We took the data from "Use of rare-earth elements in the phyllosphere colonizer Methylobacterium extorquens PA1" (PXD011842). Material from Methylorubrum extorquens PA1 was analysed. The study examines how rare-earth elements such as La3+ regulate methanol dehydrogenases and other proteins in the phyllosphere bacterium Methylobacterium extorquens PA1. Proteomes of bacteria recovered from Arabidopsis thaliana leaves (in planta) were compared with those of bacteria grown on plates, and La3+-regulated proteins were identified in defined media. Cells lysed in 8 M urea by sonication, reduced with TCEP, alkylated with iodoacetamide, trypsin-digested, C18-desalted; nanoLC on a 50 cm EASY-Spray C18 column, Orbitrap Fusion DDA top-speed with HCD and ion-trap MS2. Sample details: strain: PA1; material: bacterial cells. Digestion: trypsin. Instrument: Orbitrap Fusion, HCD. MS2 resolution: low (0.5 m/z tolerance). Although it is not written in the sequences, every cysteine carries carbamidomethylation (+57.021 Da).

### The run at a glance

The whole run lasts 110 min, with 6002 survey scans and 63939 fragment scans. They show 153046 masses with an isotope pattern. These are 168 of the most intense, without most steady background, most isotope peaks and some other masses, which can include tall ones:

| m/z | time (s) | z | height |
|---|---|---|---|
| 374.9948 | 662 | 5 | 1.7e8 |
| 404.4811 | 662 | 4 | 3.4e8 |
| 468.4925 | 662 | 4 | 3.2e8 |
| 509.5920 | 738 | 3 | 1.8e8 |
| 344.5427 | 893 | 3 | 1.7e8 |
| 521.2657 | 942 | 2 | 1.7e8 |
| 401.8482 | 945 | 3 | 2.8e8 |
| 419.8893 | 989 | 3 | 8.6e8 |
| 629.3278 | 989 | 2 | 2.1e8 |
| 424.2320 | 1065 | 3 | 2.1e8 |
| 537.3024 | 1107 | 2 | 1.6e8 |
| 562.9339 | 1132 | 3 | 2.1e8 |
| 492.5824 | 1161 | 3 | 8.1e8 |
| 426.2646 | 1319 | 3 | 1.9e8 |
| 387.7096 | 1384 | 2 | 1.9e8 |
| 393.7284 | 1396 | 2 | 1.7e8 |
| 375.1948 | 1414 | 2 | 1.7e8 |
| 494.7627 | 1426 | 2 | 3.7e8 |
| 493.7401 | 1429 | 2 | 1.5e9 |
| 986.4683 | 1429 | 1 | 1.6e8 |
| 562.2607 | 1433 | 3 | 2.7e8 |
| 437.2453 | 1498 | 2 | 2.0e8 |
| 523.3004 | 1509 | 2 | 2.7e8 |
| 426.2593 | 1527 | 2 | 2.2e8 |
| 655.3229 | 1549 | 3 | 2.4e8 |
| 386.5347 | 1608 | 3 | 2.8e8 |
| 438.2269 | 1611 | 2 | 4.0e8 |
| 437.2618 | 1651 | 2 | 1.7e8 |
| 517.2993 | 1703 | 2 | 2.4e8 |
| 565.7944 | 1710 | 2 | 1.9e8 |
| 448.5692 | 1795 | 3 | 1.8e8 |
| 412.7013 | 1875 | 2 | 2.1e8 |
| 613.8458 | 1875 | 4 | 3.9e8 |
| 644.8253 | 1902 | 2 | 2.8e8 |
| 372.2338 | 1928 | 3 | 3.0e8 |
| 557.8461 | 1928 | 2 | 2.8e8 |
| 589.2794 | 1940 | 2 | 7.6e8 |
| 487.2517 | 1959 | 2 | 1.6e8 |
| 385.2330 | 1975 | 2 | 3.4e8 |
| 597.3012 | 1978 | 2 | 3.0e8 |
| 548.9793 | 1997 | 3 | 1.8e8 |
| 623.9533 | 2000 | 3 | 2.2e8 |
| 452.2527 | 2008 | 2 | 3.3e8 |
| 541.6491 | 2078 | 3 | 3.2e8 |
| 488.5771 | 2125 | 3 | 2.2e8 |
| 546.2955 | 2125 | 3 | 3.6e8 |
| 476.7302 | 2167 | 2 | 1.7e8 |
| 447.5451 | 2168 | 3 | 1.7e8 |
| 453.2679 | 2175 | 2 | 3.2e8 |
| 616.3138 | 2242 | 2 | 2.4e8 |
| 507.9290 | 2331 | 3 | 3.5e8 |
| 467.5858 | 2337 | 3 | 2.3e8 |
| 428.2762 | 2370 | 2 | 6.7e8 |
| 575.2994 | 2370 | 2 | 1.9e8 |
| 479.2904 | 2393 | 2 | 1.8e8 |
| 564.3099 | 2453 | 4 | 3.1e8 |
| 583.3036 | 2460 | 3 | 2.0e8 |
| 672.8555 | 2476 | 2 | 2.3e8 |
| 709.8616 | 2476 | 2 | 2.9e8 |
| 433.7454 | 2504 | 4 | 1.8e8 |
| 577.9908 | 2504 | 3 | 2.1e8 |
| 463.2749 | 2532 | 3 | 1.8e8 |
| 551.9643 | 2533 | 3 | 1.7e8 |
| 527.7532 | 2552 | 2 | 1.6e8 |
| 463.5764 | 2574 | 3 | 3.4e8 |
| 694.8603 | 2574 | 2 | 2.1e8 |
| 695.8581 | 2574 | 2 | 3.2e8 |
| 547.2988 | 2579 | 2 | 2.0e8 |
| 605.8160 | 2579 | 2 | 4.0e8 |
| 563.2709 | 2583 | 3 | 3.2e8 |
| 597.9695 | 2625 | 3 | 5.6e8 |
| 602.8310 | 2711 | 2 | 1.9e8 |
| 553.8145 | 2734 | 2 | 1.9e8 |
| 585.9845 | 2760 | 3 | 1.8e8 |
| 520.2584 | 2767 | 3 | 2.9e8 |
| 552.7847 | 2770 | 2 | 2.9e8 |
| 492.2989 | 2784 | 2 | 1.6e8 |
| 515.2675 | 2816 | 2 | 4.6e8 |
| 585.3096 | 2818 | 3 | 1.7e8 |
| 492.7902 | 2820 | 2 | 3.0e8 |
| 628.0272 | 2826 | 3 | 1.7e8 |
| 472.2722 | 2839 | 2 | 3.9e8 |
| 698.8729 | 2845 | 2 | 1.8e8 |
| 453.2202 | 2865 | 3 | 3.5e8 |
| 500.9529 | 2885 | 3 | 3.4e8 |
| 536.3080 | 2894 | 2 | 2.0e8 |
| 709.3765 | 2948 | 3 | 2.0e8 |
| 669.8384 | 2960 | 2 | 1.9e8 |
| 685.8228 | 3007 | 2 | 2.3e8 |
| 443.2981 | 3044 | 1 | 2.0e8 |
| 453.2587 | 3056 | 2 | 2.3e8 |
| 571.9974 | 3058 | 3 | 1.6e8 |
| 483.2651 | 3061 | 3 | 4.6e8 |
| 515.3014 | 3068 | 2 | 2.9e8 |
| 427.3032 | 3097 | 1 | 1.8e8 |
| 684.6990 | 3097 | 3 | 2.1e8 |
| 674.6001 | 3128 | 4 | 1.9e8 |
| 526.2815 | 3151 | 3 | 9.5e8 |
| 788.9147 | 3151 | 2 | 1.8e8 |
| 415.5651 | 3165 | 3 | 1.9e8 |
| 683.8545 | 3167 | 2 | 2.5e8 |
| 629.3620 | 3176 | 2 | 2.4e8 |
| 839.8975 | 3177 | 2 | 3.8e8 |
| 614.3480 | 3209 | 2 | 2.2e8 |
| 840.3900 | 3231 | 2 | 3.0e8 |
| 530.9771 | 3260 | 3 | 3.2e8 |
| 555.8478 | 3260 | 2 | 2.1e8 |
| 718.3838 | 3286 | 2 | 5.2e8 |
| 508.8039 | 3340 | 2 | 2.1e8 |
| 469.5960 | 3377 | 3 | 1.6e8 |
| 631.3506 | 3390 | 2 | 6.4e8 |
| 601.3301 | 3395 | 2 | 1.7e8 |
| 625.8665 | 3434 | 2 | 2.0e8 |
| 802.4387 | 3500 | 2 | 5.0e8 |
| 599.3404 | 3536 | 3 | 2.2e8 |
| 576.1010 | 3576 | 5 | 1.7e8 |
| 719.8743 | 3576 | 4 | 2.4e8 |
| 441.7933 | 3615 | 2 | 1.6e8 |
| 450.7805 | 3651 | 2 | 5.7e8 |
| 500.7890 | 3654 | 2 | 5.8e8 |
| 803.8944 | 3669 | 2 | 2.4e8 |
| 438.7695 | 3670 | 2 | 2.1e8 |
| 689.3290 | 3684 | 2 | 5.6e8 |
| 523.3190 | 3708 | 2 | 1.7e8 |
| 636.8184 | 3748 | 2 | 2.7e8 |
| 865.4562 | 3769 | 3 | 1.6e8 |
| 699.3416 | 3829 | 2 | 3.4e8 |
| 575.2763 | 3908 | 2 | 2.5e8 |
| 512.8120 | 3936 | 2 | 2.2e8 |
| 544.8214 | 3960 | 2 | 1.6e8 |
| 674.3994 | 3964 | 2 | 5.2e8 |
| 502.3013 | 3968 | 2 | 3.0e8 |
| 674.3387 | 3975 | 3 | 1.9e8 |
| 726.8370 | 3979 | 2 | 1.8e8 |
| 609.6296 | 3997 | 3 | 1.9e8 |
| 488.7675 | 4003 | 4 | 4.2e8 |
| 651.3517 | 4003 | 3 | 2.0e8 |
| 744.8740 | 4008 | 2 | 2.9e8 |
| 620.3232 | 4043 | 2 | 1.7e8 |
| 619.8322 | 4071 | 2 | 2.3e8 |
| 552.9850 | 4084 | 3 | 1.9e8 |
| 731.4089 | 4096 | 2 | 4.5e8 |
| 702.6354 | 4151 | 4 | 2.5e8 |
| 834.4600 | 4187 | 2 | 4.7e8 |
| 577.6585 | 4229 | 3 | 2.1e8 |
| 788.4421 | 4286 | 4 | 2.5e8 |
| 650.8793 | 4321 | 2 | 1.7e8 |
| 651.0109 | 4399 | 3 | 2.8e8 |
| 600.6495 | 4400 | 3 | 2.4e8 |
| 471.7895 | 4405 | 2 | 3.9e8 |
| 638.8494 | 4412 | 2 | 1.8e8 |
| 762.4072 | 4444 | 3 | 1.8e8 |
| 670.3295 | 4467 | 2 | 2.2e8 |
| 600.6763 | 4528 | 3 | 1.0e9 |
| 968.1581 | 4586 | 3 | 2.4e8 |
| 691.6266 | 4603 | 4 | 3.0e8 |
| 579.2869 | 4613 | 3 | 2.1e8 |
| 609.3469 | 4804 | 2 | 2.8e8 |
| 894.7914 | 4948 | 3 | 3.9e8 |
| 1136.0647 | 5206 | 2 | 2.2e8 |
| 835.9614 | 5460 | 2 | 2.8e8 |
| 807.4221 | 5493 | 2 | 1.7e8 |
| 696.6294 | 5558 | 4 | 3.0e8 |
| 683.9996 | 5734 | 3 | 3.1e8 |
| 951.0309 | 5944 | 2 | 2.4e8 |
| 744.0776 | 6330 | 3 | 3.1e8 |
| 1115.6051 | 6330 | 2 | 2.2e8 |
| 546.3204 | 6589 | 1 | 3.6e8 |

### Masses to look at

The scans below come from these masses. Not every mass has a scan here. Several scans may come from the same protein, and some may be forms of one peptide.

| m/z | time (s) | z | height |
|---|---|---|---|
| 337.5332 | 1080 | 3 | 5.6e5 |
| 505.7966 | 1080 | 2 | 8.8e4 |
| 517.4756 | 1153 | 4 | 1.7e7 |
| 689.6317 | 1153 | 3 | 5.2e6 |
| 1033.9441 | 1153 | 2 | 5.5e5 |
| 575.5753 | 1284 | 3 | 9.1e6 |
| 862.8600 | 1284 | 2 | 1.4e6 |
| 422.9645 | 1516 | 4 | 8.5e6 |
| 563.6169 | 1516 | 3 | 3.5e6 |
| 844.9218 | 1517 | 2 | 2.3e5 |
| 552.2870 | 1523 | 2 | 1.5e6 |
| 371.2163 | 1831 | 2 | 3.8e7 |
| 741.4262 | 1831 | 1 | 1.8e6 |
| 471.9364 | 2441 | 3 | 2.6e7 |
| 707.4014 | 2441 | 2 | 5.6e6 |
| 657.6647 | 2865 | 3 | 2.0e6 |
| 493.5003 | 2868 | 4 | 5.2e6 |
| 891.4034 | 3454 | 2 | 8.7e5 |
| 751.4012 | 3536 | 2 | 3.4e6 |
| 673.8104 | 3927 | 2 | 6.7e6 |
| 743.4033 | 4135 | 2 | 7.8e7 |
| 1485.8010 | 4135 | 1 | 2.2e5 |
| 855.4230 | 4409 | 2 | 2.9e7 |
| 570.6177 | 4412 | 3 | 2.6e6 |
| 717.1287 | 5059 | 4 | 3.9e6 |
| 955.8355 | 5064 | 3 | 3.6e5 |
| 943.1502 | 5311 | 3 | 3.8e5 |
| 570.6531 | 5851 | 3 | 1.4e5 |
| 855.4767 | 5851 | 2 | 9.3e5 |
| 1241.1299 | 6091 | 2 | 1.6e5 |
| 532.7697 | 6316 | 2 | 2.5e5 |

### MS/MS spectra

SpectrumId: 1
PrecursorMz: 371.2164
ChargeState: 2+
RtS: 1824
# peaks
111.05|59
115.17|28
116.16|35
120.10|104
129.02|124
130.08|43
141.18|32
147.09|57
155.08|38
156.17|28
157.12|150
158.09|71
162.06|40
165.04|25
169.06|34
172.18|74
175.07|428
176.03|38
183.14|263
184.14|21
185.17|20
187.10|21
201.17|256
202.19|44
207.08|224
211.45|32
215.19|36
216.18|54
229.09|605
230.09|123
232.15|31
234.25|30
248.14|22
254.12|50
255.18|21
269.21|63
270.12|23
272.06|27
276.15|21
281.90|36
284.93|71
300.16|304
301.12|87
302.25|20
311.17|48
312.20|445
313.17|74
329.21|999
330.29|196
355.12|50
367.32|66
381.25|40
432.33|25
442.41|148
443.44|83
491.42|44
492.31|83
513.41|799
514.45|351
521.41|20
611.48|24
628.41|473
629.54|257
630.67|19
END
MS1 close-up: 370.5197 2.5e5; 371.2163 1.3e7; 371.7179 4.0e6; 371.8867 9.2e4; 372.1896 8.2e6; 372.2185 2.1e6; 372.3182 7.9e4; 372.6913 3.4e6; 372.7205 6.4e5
Shortlist: {"IDAIPGR": "99%"}
Peak annotations:
157.12 y1-H2O
175.07 y1
201.17 a2
229.09 b2
232.15 y2
300.16 b3
311.17 y3-H2O
312.20 y3-NH3
329.21 y3
442.41 y4
492.31 b5-H2O
513.41 y5
514.45 y5 13C
628.41 y6
629.54 y6 13C

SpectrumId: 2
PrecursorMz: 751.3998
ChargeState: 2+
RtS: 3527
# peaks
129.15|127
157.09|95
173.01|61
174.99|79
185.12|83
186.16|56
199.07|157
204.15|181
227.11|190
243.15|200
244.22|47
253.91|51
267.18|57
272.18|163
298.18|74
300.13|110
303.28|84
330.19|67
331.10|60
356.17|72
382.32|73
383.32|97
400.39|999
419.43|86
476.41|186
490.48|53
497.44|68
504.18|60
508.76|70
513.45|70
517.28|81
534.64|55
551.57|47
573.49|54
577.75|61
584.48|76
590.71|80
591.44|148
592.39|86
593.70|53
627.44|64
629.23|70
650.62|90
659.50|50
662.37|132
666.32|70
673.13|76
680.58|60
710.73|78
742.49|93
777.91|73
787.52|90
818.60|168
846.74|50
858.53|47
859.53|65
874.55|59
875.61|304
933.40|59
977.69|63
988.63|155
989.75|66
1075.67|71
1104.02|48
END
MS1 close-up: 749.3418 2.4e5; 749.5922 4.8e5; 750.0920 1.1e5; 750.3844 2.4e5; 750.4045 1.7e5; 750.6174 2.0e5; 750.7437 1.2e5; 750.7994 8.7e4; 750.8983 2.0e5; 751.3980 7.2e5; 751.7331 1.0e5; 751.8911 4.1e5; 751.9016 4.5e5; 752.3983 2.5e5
Shortlist: {"LLATDNDM[Oxidation]VIPVGK": "99%"}
Peak annotations:
129.15 y1-H2O
199.07 a2
204.15 y2
227.11 b2
298.18 b3
303.28 y3
383.32 y4-NH3
400.39 y4
513.45 y5
874.55 y8
988.63 y9
989.75 y9 13C

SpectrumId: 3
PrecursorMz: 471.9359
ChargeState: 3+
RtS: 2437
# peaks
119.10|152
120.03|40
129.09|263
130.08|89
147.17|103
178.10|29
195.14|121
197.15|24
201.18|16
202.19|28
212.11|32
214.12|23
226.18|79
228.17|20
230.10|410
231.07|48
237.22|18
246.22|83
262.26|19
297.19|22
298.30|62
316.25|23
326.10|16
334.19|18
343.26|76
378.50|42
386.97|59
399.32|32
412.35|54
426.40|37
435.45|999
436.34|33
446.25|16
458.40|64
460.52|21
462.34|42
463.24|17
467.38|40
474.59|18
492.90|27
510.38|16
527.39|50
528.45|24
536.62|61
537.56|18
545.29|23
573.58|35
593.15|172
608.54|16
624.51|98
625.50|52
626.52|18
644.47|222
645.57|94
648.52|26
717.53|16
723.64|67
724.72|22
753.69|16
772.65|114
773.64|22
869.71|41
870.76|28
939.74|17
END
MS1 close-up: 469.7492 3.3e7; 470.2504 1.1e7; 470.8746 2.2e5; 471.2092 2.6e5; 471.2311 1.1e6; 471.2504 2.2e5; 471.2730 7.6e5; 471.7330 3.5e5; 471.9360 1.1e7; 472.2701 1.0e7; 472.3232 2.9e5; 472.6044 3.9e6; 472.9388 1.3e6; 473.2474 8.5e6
Shortlist: {"TQLSDPKADLVVK": "99%"}
Peak annotations:
129.09 y1-H2O
147.17 y1
202.19 a2
212.11 b2-H2O
230.10 b2
246.22 y2
343.26 b3
386.97 y7++
435.45 y8++
458.40 y4
492.90 y9++
545.29 b5
593.15 y11++
644.47 y6
645.57 y6 13C
772.65 y7
773.64 y7 13C
869.71 y8
870.76 y8 13C

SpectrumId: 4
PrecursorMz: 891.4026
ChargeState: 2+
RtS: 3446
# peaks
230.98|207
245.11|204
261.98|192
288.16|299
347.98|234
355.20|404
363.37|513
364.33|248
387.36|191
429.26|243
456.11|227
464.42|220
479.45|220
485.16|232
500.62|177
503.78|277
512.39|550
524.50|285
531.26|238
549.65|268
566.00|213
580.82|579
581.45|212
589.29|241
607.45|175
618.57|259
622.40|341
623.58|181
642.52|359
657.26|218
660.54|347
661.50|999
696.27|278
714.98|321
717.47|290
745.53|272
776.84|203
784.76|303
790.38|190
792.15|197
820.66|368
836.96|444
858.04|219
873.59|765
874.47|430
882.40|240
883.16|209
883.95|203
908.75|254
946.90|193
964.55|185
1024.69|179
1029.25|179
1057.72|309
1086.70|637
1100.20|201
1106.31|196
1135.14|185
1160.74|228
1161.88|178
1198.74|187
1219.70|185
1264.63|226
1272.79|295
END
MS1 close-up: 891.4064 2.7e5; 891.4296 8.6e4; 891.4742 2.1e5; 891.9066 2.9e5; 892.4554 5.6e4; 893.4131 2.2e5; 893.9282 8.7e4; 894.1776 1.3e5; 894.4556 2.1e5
Shortlist: {"GGFTFDANVDEEQQPK": "90%"}
Peak annotations:
363.37 b4
607.45 b6-H2O
873.59 y7
874.47 y7 13C
1024.69 b10
1086.70 y9
1264.63 b12-H2O
1272.79 y11

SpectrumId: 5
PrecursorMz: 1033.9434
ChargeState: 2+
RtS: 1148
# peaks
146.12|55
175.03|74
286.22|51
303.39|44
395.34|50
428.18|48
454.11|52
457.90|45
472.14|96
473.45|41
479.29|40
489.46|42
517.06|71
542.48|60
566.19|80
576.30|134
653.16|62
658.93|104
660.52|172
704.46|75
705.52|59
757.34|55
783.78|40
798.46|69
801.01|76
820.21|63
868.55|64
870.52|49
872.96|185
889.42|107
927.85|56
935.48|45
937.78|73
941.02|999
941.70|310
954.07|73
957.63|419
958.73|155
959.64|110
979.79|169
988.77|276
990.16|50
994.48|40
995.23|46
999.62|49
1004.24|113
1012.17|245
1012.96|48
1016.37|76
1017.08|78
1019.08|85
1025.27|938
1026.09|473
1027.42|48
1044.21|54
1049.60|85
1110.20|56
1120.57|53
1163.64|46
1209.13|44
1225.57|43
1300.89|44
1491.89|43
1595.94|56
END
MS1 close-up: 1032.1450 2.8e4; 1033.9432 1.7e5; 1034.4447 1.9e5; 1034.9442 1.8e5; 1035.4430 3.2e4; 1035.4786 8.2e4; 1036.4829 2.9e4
Shortlist: {"ADREGTYHGQCSELCGAR": "90%"}
Peak annotations:
175.03 y1
286.22 y3-NH3
454.11 b4-H2O
472.14 b4
576.30 y5
798.46 y14++
941.02 y16++
1025.27 precursor-H2O++

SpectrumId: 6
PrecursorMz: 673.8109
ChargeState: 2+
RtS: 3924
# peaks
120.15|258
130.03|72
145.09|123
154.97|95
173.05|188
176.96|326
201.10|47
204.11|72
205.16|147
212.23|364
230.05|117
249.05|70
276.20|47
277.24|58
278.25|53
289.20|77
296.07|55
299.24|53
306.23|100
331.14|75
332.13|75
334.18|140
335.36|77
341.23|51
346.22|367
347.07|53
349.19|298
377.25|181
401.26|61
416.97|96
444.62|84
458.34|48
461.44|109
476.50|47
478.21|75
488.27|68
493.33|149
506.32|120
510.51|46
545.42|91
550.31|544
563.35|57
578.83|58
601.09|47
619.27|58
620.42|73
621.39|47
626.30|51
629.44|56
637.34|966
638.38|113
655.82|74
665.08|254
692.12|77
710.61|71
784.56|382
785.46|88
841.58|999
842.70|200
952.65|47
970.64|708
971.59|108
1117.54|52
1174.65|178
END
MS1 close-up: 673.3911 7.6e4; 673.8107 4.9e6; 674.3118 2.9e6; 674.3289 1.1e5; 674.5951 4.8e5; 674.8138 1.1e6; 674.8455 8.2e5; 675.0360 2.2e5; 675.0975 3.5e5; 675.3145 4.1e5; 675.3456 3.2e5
Shortlist: {"ATGFEGFSGFGGGR": "99%"}
Peak annotations:
120.15 Imm-F
145.09 a2
173.05 b2
212.23 b3-H2O
230.05 b3
289.20 y3
346.22 y4
349.19 a4
377.25 b4
478.21 a5
488.27 b5-H2O
493.33 y5
506.32 b5
545.42 b6-H2O
550.31 y6
563.35 b6
578.83 y12-H2O++
619.27 y7-H2O
620.42 y7-NH3
637.34 y7
665.08 precursor-H2O++
784.56 y8
785.46 y8 13C
841.58 y9
842.70 y9 13C
970.64 y10
971.59 y10 13C
1117.54 y11
1174.65 y12

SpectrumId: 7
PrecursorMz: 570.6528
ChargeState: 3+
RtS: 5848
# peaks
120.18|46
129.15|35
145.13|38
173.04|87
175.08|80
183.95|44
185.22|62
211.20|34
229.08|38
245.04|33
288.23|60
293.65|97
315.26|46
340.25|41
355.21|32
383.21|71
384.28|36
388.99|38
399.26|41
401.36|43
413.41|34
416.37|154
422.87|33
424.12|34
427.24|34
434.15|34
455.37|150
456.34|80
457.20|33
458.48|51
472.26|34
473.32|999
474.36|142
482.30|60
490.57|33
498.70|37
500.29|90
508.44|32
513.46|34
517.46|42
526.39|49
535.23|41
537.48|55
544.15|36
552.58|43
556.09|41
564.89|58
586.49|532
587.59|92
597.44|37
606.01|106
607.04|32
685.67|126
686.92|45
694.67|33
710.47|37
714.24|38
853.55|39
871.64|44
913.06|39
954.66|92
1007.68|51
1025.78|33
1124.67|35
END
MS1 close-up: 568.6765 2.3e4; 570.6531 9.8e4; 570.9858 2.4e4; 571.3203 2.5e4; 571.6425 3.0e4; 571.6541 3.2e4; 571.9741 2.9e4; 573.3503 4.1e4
Shortlist: {"ATVDLPLEDAVLGGALR": "99%"}
Peak annotations:
173.04 b2
175.08 y1
288.23 y2
293.65 y6++
399.26 y4-NH3
416.37 y4
455.37 y5-H2O
473.32 y5
474.36 y5 13C
482.30 b5-H2O
500.29 b5
513.46 b10++
586.49 y6
587.59 y6 13C
597.44 b6
606.01 y12++
685.67 y7
710.47 b7
871.64 y9
954.66 b9
1124.67 b11

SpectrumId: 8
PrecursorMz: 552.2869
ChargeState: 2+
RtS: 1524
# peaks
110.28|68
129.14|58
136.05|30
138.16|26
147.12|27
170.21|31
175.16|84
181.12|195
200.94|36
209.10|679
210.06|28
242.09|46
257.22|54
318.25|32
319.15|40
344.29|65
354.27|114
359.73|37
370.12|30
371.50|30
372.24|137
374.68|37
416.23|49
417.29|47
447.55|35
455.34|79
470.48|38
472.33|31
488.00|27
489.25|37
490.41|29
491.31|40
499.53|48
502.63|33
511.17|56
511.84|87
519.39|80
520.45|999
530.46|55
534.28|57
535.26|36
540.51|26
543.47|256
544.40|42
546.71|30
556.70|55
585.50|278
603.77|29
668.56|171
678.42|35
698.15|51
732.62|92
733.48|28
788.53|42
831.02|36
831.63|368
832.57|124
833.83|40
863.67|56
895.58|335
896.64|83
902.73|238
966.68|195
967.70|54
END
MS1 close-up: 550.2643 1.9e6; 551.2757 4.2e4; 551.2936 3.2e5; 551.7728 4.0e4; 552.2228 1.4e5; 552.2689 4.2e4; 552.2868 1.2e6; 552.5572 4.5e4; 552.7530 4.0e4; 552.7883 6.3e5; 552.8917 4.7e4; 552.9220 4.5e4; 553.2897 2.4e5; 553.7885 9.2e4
Shortlist: {"HAYM[Oxidation]PITVR": "99%"}
Peak annotations:
136.05 Imm-Y
175.16 y1
181.12 a2
209.10 b2
257.22 y2-NH3
344.29 a3
354.27 b3-H2O
372.24 b3
470.48 y4-H2O
519.39 b4
543.47 precursor-H2O++
585.50 y5
732.62 y6
733.48 y6 13C
895.58 y7
896.64 y7 13C
966.68 y8
967.70 y8 13C

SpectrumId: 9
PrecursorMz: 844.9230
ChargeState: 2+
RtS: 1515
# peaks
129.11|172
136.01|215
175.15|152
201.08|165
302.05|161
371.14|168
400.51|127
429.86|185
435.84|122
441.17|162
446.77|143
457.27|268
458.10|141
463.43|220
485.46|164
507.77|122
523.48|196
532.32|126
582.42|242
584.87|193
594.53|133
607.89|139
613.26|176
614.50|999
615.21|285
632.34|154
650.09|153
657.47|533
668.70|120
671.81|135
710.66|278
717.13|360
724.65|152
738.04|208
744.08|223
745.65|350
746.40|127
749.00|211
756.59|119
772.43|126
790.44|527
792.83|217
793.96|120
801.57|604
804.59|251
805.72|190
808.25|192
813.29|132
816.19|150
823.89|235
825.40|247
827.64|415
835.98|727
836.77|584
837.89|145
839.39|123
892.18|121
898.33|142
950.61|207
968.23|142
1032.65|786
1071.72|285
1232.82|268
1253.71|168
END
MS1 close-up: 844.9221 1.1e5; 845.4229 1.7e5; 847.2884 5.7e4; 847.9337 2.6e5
Shortlist: {"AQFDRGEIDAEGKPR": "99%"}
Peak annotations:
175.15 y1
400.51 y3
457.27 y4
614.50 y11++
657.47 y6
745.65 y13++
772.43 y7
804.59 b7
835.98 precursor-H2O++
1032.65 b9
1071.72 y10
1232.82 b11

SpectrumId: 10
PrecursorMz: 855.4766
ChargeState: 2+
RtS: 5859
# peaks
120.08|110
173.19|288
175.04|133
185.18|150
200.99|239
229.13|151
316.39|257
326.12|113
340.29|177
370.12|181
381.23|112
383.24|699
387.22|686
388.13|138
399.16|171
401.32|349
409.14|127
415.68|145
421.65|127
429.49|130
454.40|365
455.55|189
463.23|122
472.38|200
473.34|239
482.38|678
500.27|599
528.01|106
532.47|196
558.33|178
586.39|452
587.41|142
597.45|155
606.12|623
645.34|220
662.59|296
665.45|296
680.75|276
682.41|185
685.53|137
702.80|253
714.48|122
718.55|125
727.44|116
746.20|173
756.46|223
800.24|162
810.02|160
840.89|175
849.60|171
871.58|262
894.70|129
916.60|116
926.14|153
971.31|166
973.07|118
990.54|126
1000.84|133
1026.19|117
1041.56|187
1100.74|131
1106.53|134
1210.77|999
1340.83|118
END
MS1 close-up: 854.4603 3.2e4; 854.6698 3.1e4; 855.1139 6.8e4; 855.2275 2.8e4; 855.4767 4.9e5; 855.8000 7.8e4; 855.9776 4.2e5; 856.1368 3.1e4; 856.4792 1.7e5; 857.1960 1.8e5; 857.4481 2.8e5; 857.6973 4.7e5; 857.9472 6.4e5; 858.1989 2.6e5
Same neutral mass as scan 7, at another charge and at about the same time. Shared peaks include scan 7's b5, b6, y1, y5, y6, y7, y9 and y12++.
Shortlist: {"ATVDLPLEDAVLGGALR": "99%"}
Peak annotations:
173.19 b2
175.04 y1
387.22 b4
388.13 b4 13C
472.38 a5
473.34 y5
482.38 b5-H2O
500.27 b5
586.39 y6
587.41 y6 13C
597.45 b6
606.12 y12++
662.59 y13++
682.41 a7
685.53 y7
756.46 y8
871.58 y9
1106.53 b11-H2O
1210.77 y12

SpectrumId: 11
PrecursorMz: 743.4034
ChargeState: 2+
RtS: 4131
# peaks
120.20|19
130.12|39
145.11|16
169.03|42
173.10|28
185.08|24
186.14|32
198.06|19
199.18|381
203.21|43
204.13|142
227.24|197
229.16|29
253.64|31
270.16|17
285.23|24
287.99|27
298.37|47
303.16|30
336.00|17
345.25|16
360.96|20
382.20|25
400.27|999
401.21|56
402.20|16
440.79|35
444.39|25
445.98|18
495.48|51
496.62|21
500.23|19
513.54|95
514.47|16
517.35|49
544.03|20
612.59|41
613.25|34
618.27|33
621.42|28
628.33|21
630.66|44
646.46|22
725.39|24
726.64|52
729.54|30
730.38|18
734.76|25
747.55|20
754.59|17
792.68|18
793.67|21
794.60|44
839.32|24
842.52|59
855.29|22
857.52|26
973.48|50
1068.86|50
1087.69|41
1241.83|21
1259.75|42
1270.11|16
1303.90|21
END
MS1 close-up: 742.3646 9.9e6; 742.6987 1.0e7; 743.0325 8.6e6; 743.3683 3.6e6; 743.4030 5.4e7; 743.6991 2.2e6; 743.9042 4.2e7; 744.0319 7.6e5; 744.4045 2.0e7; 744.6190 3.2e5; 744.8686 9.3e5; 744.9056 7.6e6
Against scan 2, the neutral mass is about 15.99 Da lighter. Recurring here: that scan's b2, b3, y2, y3, y4 and y5.
Shortlist: {"LLATDNDMVIPVGK": "99%"}
Peak annotations:
130.12 y1-NH3
186.14 y2-H2O
199.18 a2
204.13 y2
227.24 b2
285.23 y3-H2O
298.37 b3
303.16 y3
400.27 y4
401.21 y4 13C
495.48 y5-H2O
496.62 y5-H2O 13C
513.54 y5
612.59 y6
628.33 b6
630.66 y12++
725.39 b7-H2O
857.52 b8-NH3
973.48 b9
1087.69 y10
1241.83 y12-H2O
1259.75 y12

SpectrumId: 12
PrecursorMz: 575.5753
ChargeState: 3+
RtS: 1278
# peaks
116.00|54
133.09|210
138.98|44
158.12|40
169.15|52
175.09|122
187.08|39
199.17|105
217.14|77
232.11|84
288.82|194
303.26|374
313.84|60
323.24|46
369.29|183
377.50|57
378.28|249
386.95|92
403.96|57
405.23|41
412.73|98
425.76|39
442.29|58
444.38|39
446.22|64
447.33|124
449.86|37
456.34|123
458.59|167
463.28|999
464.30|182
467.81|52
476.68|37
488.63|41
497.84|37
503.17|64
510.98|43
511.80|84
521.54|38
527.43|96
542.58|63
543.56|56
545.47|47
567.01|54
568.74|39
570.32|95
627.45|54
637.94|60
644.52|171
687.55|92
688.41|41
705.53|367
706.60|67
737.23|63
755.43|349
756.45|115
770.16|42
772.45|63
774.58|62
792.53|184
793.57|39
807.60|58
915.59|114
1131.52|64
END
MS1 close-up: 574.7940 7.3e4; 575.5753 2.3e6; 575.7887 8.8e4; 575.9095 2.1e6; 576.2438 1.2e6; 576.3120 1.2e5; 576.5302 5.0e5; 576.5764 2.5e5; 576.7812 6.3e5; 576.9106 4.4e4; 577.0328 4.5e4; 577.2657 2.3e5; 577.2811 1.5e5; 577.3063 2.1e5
Shortlist: {"EGTYHGQCSELCGAR": "99%"}
Peak annotations:
158.12 y1-NH3
169.15 b2-H2O
175.09 y1
187.08 b2
232.11 y4++
288.82 y5++
303.26 y3
323.24 b6++
378.28 b7-H2O++
446.22 y4-NH3
458.59 b8-H2O++ or b8-NH3++
463.28 y4
464.30 y4 13C
476.68 y8++
510.98 b9++
570.32 b5-H2O
637.94 y11++
705.53 y6
706.60 y6 13C
755.43 b7-H2O
756.45 b7-H2O 13C
770.16 y13++
792.53 y7
793.57 y7 13C
1131.52 b10-H2O

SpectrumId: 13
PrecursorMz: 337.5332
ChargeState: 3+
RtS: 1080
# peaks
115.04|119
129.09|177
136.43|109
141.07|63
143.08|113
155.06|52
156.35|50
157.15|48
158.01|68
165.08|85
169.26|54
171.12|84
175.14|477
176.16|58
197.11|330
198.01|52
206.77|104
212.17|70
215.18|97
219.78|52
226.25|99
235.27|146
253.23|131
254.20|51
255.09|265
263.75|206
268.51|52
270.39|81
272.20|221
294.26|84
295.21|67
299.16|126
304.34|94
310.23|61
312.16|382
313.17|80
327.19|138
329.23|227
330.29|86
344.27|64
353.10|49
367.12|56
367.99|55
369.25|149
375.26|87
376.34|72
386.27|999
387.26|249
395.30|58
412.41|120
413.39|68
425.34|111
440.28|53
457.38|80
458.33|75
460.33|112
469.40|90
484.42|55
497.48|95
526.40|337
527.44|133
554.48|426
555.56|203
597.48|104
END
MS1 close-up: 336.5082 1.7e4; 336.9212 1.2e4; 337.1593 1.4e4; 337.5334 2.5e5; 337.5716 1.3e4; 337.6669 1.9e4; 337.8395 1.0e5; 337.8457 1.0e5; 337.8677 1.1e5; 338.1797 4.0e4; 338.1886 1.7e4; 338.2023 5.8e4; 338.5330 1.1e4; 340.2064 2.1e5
Shortlist: {"LRGLGGAGGPR": "99%"}
Peak annotations:
175.14 y1
253.23 b2-NH3
272.20 y2
304.34 b7-H2O++
310.23 b3-NH3
312.16 y3-NH3
327.19 b3
329.23 y3
369.25 y4-NH3
386.27 y4
387.26 y4 13C
554.48 b6
555.56 b6 13C

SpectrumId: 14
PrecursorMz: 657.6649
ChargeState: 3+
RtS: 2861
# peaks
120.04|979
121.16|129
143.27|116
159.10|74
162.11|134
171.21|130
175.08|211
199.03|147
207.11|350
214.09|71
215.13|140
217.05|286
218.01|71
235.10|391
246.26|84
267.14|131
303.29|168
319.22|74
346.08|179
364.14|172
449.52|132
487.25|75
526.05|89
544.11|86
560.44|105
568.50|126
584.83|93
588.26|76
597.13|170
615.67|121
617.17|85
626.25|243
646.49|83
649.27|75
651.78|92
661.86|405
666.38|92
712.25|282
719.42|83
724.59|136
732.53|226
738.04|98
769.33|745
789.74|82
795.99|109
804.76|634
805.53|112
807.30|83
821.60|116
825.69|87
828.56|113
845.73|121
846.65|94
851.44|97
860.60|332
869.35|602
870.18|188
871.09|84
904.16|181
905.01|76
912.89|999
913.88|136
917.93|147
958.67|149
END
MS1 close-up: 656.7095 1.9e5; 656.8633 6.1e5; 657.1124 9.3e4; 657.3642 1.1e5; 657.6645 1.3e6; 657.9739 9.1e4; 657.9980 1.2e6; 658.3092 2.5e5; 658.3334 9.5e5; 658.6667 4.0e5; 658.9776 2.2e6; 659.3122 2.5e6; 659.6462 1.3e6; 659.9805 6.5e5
Shortlist: {"FSEANTAYEILGDKEKR": "99%"}
Peak annotations:
120.04 Imm-F
175.08 y1
207.11 a2
217.05 b2-H2O or y3++
235.10 b2
303.29 y2
346.08 b3-H2O
364.14 b3
560.44 y4
626.25 y10++
649.27 b12++
651.78 precursor-H2O+++
712.25 y12++
732.53 y6
769.33 y13++
804.76 y14++
828.56 y7-NH3
869.35 y15++
912.89 y16++
958.67 y8

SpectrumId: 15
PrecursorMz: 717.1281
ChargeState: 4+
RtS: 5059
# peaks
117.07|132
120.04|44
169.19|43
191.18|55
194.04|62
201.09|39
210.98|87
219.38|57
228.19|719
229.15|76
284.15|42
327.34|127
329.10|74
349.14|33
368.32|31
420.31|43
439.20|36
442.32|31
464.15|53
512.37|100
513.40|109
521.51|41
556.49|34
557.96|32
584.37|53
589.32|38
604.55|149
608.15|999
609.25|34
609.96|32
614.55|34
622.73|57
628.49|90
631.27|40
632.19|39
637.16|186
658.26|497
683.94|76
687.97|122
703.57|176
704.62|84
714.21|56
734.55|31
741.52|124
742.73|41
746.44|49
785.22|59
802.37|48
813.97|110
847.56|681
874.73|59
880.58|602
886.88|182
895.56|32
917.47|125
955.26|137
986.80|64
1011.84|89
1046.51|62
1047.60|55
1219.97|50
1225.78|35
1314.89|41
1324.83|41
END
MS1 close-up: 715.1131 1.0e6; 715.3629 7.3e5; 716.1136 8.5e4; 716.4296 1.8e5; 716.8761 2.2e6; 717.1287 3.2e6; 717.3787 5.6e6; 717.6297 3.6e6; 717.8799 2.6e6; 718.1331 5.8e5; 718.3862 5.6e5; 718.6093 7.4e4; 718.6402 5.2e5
Against scan 1, the neutral mass is about 2124.07 Da heavier. Recurring here: that scan's y4, y5 and y6.
Shortlist: {"VQVTSDDVIHSWAIPSFGGKIDAIPGR": "99%"}
Peak annotations:
117.07 y2++
120.04 Imm-F
228.19 b2
327.34 b3
442.32 y4
513.40 y5
628.49 y6
637.16 y18+++
658.26 y13++
741.52 y7
847.56 y24+++
880.58 y25+++
886.88 y17++
955.26 y18++
1011.84 y19++
1314.89 y13

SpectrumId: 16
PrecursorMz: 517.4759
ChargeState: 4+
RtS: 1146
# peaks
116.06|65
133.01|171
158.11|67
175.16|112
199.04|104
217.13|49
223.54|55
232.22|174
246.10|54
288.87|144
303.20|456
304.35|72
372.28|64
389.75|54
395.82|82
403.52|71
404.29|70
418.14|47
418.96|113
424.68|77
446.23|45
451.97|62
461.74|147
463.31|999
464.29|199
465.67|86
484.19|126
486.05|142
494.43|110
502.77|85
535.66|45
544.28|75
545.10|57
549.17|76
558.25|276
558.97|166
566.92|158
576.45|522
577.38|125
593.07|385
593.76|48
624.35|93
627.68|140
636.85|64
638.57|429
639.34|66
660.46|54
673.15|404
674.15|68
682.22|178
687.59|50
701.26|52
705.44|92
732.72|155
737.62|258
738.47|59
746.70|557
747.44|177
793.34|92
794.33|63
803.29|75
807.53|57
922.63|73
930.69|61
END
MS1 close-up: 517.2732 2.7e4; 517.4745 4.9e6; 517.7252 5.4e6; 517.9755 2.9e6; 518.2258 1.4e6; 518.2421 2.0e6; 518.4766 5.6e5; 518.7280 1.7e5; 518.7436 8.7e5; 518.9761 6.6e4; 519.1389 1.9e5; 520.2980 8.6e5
Compared with scan 12, the neutral mass is about 342.17 Da heavier. Shared peaks include that scan's y1, y3, y4, y4++, y5++ and y6. Moved by the same mass, divided by the ion's charge: that scan's b6++ to 494.43 (b9++ here), b9++ to 682.22 (b12++ here).
Shortlist: {"ADREGTYHGQCSELCGAR": "99%"}
Peak annotations:
158.11 y1-NH3
175.16 y1
232.22 y4++
246.10 y2
288.87 y5++
303.20 y3
446.23 y4-NH3
463.31 y4
464.29 y4 13C
465.67 b8++
494.43 b9++
558.25 b10++ or y5-H2O
576.45 y5
577.38 y5 13C
627.68 y16+++
638.57 b11++
682.22 b12++
705.44 y6
737.62 b13-H2O++
746.70 b13++
793.34 b7

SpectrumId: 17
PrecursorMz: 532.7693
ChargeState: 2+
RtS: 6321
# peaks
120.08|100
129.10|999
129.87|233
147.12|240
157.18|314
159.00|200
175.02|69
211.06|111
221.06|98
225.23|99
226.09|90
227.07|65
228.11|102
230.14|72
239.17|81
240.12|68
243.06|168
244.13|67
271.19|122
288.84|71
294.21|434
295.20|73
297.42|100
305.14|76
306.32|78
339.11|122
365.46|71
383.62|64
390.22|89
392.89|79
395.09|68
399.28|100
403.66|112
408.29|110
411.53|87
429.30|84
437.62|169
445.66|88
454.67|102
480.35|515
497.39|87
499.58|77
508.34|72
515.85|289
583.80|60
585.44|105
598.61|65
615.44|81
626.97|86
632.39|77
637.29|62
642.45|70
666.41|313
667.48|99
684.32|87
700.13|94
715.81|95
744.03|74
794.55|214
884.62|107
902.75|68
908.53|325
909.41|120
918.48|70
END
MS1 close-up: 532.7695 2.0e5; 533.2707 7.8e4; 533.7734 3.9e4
Shortlist: {"[Carbamyl]-LNQWWFK": "90%"}
Peak annotations:
120.08 Imm-F
129.10 a1
147.12 y1
157.18 b1
271.19 b2
294.21 y2
399.28 b3
480.35 y3
585.44 b4
666.41 y4
667.48 y4 13C
794.55 y5
908.53 y6
909.41 y6 13C
918.48 b6

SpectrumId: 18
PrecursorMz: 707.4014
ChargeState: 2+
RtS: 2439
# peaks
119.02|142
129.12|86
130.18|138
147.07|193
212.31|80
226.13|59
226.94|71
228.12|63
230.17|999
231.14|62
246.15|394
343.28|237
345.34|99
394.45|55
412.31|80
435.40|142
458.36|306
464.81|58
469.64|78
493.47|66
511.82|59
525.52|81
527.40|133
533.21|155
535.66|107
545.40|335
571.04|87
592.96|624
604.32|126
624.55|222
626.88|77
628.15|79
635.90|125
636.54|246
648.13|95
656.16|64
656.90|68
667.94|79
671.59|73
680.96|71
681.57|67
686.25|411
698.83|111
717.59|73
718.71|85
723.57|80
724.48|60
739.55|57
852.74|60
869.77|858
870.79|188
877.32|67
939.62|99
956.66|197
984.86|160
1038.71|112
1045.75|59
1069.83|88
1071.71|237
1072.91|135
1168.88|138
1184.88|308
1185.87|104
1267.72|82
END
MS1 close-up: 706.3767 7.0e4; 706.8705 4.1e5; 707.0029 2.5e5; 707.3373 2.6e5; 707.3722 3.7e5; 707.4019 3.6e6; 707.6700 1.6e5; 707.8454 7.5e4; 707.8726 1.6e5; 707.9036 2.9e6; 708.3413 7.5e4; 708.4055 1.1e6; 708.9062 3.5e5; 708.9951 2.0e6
Same neutral mass as scan 3, at another charge and at about the same time. The peaks in common include that scan's b3, b5, y1, y2, y4, y8, y8++ and y11++.
Shortlist: {"TQLSDPKADLVVK": "99%"}
Peak annotations:
129.12 y1-H2O
130.18 y1-NH3
147.07 y1
212.31 b2-H2O
230.17 b2
246.15 y2
343.28 b3
345.34 y3
412.31 b4-H2O
435.40 y8++
458.36 y4
527.40 b5-H2O
535.66 b10++
545.40 b5
592.96 y11++
624.55 b6-H2O
648.13 y12-H2O++
656.90 y12++
698.83 precursor-H2O++
852.74 y8-NH3
869.77 y8
870.79 y8 13C
939.62 b9-NH3
956.66 b9
984.86 y9
1069.83 b10
1071.71 y10
1168.88 b11
1184.88 y11
1185.87 y11 13C
1267.72 b12

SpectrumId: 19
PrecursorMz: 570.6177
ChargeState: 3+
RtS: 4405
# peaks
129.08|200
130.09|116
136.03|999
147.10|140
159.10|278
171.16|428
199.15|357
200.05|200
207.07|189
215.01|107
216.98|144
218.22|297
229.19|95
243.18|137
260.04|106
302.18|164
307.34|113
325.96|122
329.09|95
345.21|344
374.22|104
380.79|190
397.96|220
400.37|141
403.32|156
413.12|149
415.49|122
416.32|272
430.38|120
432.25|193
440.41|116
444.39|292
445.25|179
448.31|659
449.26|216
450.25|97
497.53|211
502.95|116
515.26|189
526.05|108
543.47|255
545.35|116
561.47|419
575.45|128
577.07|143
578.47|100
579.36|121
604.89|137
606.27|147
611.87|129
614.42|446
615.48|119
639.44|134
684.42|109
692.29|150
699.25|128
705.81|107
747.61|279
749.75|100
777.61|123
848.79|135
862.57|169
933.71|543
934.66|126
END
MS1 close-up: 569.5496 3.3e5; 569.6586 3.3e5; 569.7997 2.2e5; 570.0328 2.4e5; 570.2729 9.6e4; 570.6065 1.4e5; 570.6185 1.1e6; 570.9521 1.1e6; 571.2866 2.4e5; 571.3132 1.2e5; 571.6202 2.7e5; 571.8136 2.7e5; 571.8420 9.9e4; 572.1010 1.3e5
Shortlist: {"VVSEQAYADWLTEAK": "99%"}
Peak annotations:
136.03 Imm-Y
147.10 y1
159.10 Imm-W
171.16 a2
199.15 b2
218.22 y2
415.49 b4
430.38 y4-H2O
448.31 y4
449.26 y4 13C
543.47 b5 or y5-H2O
561.47 y5
575.45 b10++ or y10-H2O++
614.42 b6
615.48 b6 13C
747.61 y6
777.61 b7
862.57 y7
933.71 y8
934.66 y8 13C

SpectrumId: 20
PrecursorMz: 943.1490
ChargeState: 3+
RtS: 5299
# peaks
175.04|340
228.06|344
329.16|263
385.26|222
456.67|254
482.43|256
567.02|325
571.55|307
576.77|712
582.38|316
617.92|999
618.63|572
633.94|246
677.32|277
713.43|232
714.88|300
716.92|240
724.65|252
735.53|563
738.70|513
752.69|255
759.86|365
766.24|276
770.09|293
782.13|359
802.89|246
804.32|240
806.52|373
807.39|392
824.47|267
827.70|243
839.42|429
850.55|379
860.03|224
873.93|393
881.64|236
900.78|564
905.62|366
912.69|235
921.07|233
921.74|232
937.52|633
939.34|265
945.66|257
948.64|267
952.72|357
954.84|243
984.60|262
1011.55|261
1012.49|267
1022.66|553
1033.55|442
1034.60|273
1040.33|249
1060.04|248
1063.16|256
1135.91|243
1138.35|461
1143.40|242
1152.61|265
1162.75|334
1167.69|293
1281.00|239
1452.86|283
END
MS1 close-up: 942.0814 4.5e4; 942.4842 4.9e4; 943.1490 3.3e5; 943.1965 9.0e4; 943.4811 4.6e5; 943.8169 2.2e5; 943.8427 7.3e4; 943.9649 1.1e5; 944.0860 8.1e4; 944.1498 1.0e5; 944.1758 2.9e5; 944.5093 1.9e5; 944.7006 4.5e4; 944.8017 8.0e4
Shortlist: {"GGPIRGEDVAAELSVTLEQVAGEDKMR": "90%"}
Peak annotations:
175.04 y1
576.77 b12++
677.32 b14++
735.53 y6
738.70 y13++
782.13 y14++
806.52 y7
824.47 b17-H2O++
881.64 b9
905.62 y8
937.52 precursor-H2O+++
952.72 b10
1011.55 b20++
1033.55 y9
1034.60 y9 13C
1152.61 b12
1162.75 y10

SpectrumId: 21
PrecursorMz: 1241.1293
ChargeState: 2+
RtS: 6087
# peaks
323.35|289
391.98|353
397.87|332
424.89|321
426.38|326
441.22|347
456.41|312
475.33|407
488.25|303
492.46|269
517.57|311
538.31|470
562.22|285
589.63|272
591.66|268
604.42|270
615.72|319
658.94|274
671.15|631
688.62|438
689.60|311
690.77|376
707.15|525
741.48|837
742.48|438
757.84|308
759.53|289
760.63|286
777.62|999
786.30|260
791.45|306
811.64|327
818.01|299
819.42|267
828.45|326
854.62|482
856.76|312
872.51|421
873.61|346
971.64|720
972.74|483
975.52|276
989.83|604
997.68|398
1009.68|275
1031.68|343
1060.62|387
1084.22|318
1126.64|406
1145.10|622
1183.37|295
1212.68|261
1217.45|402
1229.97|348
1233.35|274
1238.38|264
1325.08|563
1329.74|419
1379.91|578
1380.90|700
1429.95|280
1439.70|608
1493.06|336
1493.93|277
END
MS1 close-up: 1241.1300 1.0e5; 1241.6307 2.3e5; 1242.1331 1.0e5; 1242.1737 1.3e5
Shortlist: {"GDLFATTAIVLPASDDAALTEYAR": "90%"}
Peak annotations:
538.31 y4
688.62 b7-H2O
690.77 y13++
759.53 b8-H2O
777.62 b8
971.64 b10-H2O
972.74 b10-H2O 13C
989.83 b10
1009.68 y9
1212.68 y23++
1379.91 y13
1493.06 y14
1493.93 y14 13C

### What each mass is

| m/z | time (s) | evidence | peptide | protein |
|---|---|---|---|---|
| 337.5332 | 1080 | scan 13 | LRGLGGAGGPR | DnaJ domain-containing protein (A0A2N9AKA5) |
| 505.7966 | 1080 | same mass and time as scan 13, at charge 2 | LRGLGGAGGPR | DnaJ domain-containing protein (A0A2N9AKA5) |
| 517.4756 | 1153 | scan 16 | ADREGTYHGQCSELCGAR | Cytochrome c oxidase subunit 2 (B7KVJ9) |
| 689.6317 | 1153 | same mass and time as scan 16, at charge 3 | ADREGTYHGQCSELCGAR | Cytochrome c oxidase subunit 2 (B7KVJ9) |
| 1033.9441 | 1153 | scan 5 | ADREGTYHGQCSELCGAR | Cytochrome c oxidase subunit 2 (B7KVJ9) |
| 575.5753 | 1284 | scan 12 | EGTYHGQCSELCGAR | Cytochrome c oxidase subunit 2 (B7KVJ9) |
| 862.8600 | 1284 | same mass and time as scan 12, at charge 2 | EGTYHGQCSELCGAR | Cytochrome c oxidase subunit 2 (B7KVJ9) |
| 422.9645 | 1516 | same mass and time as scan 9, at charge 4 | AQFDRGEIDAEGKPR | DnaJ domain-containing protein (A0A2N9AKA5) |
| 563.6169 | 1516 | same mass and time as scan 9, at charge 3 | AQFDRGEIDAEGKPR | DnaJ domain-containing protein (A0A2N9AKA5) |
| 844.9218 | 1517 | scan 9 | AQFDRGEIDAEGKPR | DnaJ domain-containing protein (A0A2N9AKA5) |
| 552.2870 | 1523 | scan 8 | HAYM[Oxidation]PITVR | Cytochrome c oxidase subunit 2 (B7KVJ9) |
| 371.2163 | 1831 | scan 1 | IDAIPGR | Cytochrome c oxidase subunit 2 (B7KVJ9) |
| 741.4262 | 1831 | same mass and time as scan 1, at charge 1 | IDAIPGR | Cytochrome c oxidase subunit 2 (B7KVJ9) |
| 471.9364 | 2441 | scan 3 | TQLSDPKADLVVK | Cytochrome c oxidase subunit 2 (B7KVJ9) |
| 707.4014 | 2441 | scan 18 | TQLSDPKADLVVK | Cytochrome c oxidase subunit 2 (B7KVJ9) |
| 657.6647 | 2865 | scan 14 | FSEANTAYEILGDKEKR | DnaJ domain-containing protein (A0A2N9AKA5) |
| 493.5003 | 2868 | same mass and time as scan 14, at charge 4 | FSEANTAYEILGDKEKR | DnaJ domain-containing protein (A0A2N9AKA5) |
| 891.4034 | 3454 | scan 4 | GGFTFDANVDEEQQPK | Cytochrome c oxidase subunit 2 (B7KVJ9) |
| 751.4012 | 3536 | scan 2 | LLATDNDM[Oxidation]VIPVGK | Cytochrome c oxidase subunit 2 (B7KVJ9) |
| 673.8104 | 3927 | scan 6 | ATGFEGFSGFGGGR | DnaJ domain-containing protein (A0A2N9AKA5) |
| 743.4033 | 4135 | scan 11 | LLATDNDMVIPVGK | Cytochrome c oxidase subunit 2 (B7KVJ9) |
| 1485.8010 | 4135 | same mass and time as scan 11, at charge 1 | LLATDNDMVIPVGK | Cytochrome c oxidase subunit 2 (B7KVJ9) |
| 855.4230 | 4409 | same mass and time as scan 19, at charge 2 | VVSEQAYADWLTEAK | Cytochrome c oxidase subunit 2 (B7KVJ9) |
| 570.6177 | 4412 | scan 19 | VVSEQAYADWLTEAK | Cytochrome c oxidase subunit 2 (B7KVJ9) |
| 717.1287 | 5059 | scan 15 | VQVTSDDVIHSWAIPSFGGKIDAIPGR | Cytochrome c oxidase subunit 2 (B7KVJ9) |
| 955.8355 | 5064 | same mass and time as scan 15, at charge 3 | VQVTSDDVIHSWAIPSFGGKIDAIPGR | Cytochrome c oxidase subunit 2 (B7KVJ9) |
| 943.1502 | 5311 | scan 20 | GGPIRGEDVAAELSVTLEQVAGEDKMR | DnaJ domain-containing protein (A0A2N9AKA5) |
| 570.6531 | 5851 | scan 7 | ATVDLPLEDAVLGGALR | DnaJ domain-containing protein (A0A2N9AKA5) |
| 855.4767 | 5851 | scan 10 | ATVDLPLEDAVLGGALR | DnaJ domain-containing protein (A0A2N9AKA5) |
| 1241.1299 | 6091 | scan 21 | GDLFATTAIVLPASDDAALTEYAR | DnaJ domain-containing protein (A0A2N9AKA5) |
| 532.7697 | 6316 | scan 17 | [Carbamyl]-LNQWWFK | Cytochrome c oxidase subunit 2 (B7KVJ9) |

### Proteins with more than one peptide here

- Scans 1, 2, 3, 4, 5, 8, 11, 12, 15, 16, 17, 18 and 19: 10 peptides of Cytochrome c oxidase subunit 2 (Mchl_3587, B7KVJ9, Methylorubrum extorquens). These scans cover residues 124-136, 155-184 and 188-263 of its 279 residues.
- Scans 6, 7, 9, 10, 13, 14, 20 and 21: 7 peptides of DnaJ domain-containing protein (KEC54_24030, A0A2N9AKA5, Methylorubrum extorquens). These scans cover residues 44-89, 140-166, 191-201, 228-244 and 281-304 of its 314 residues.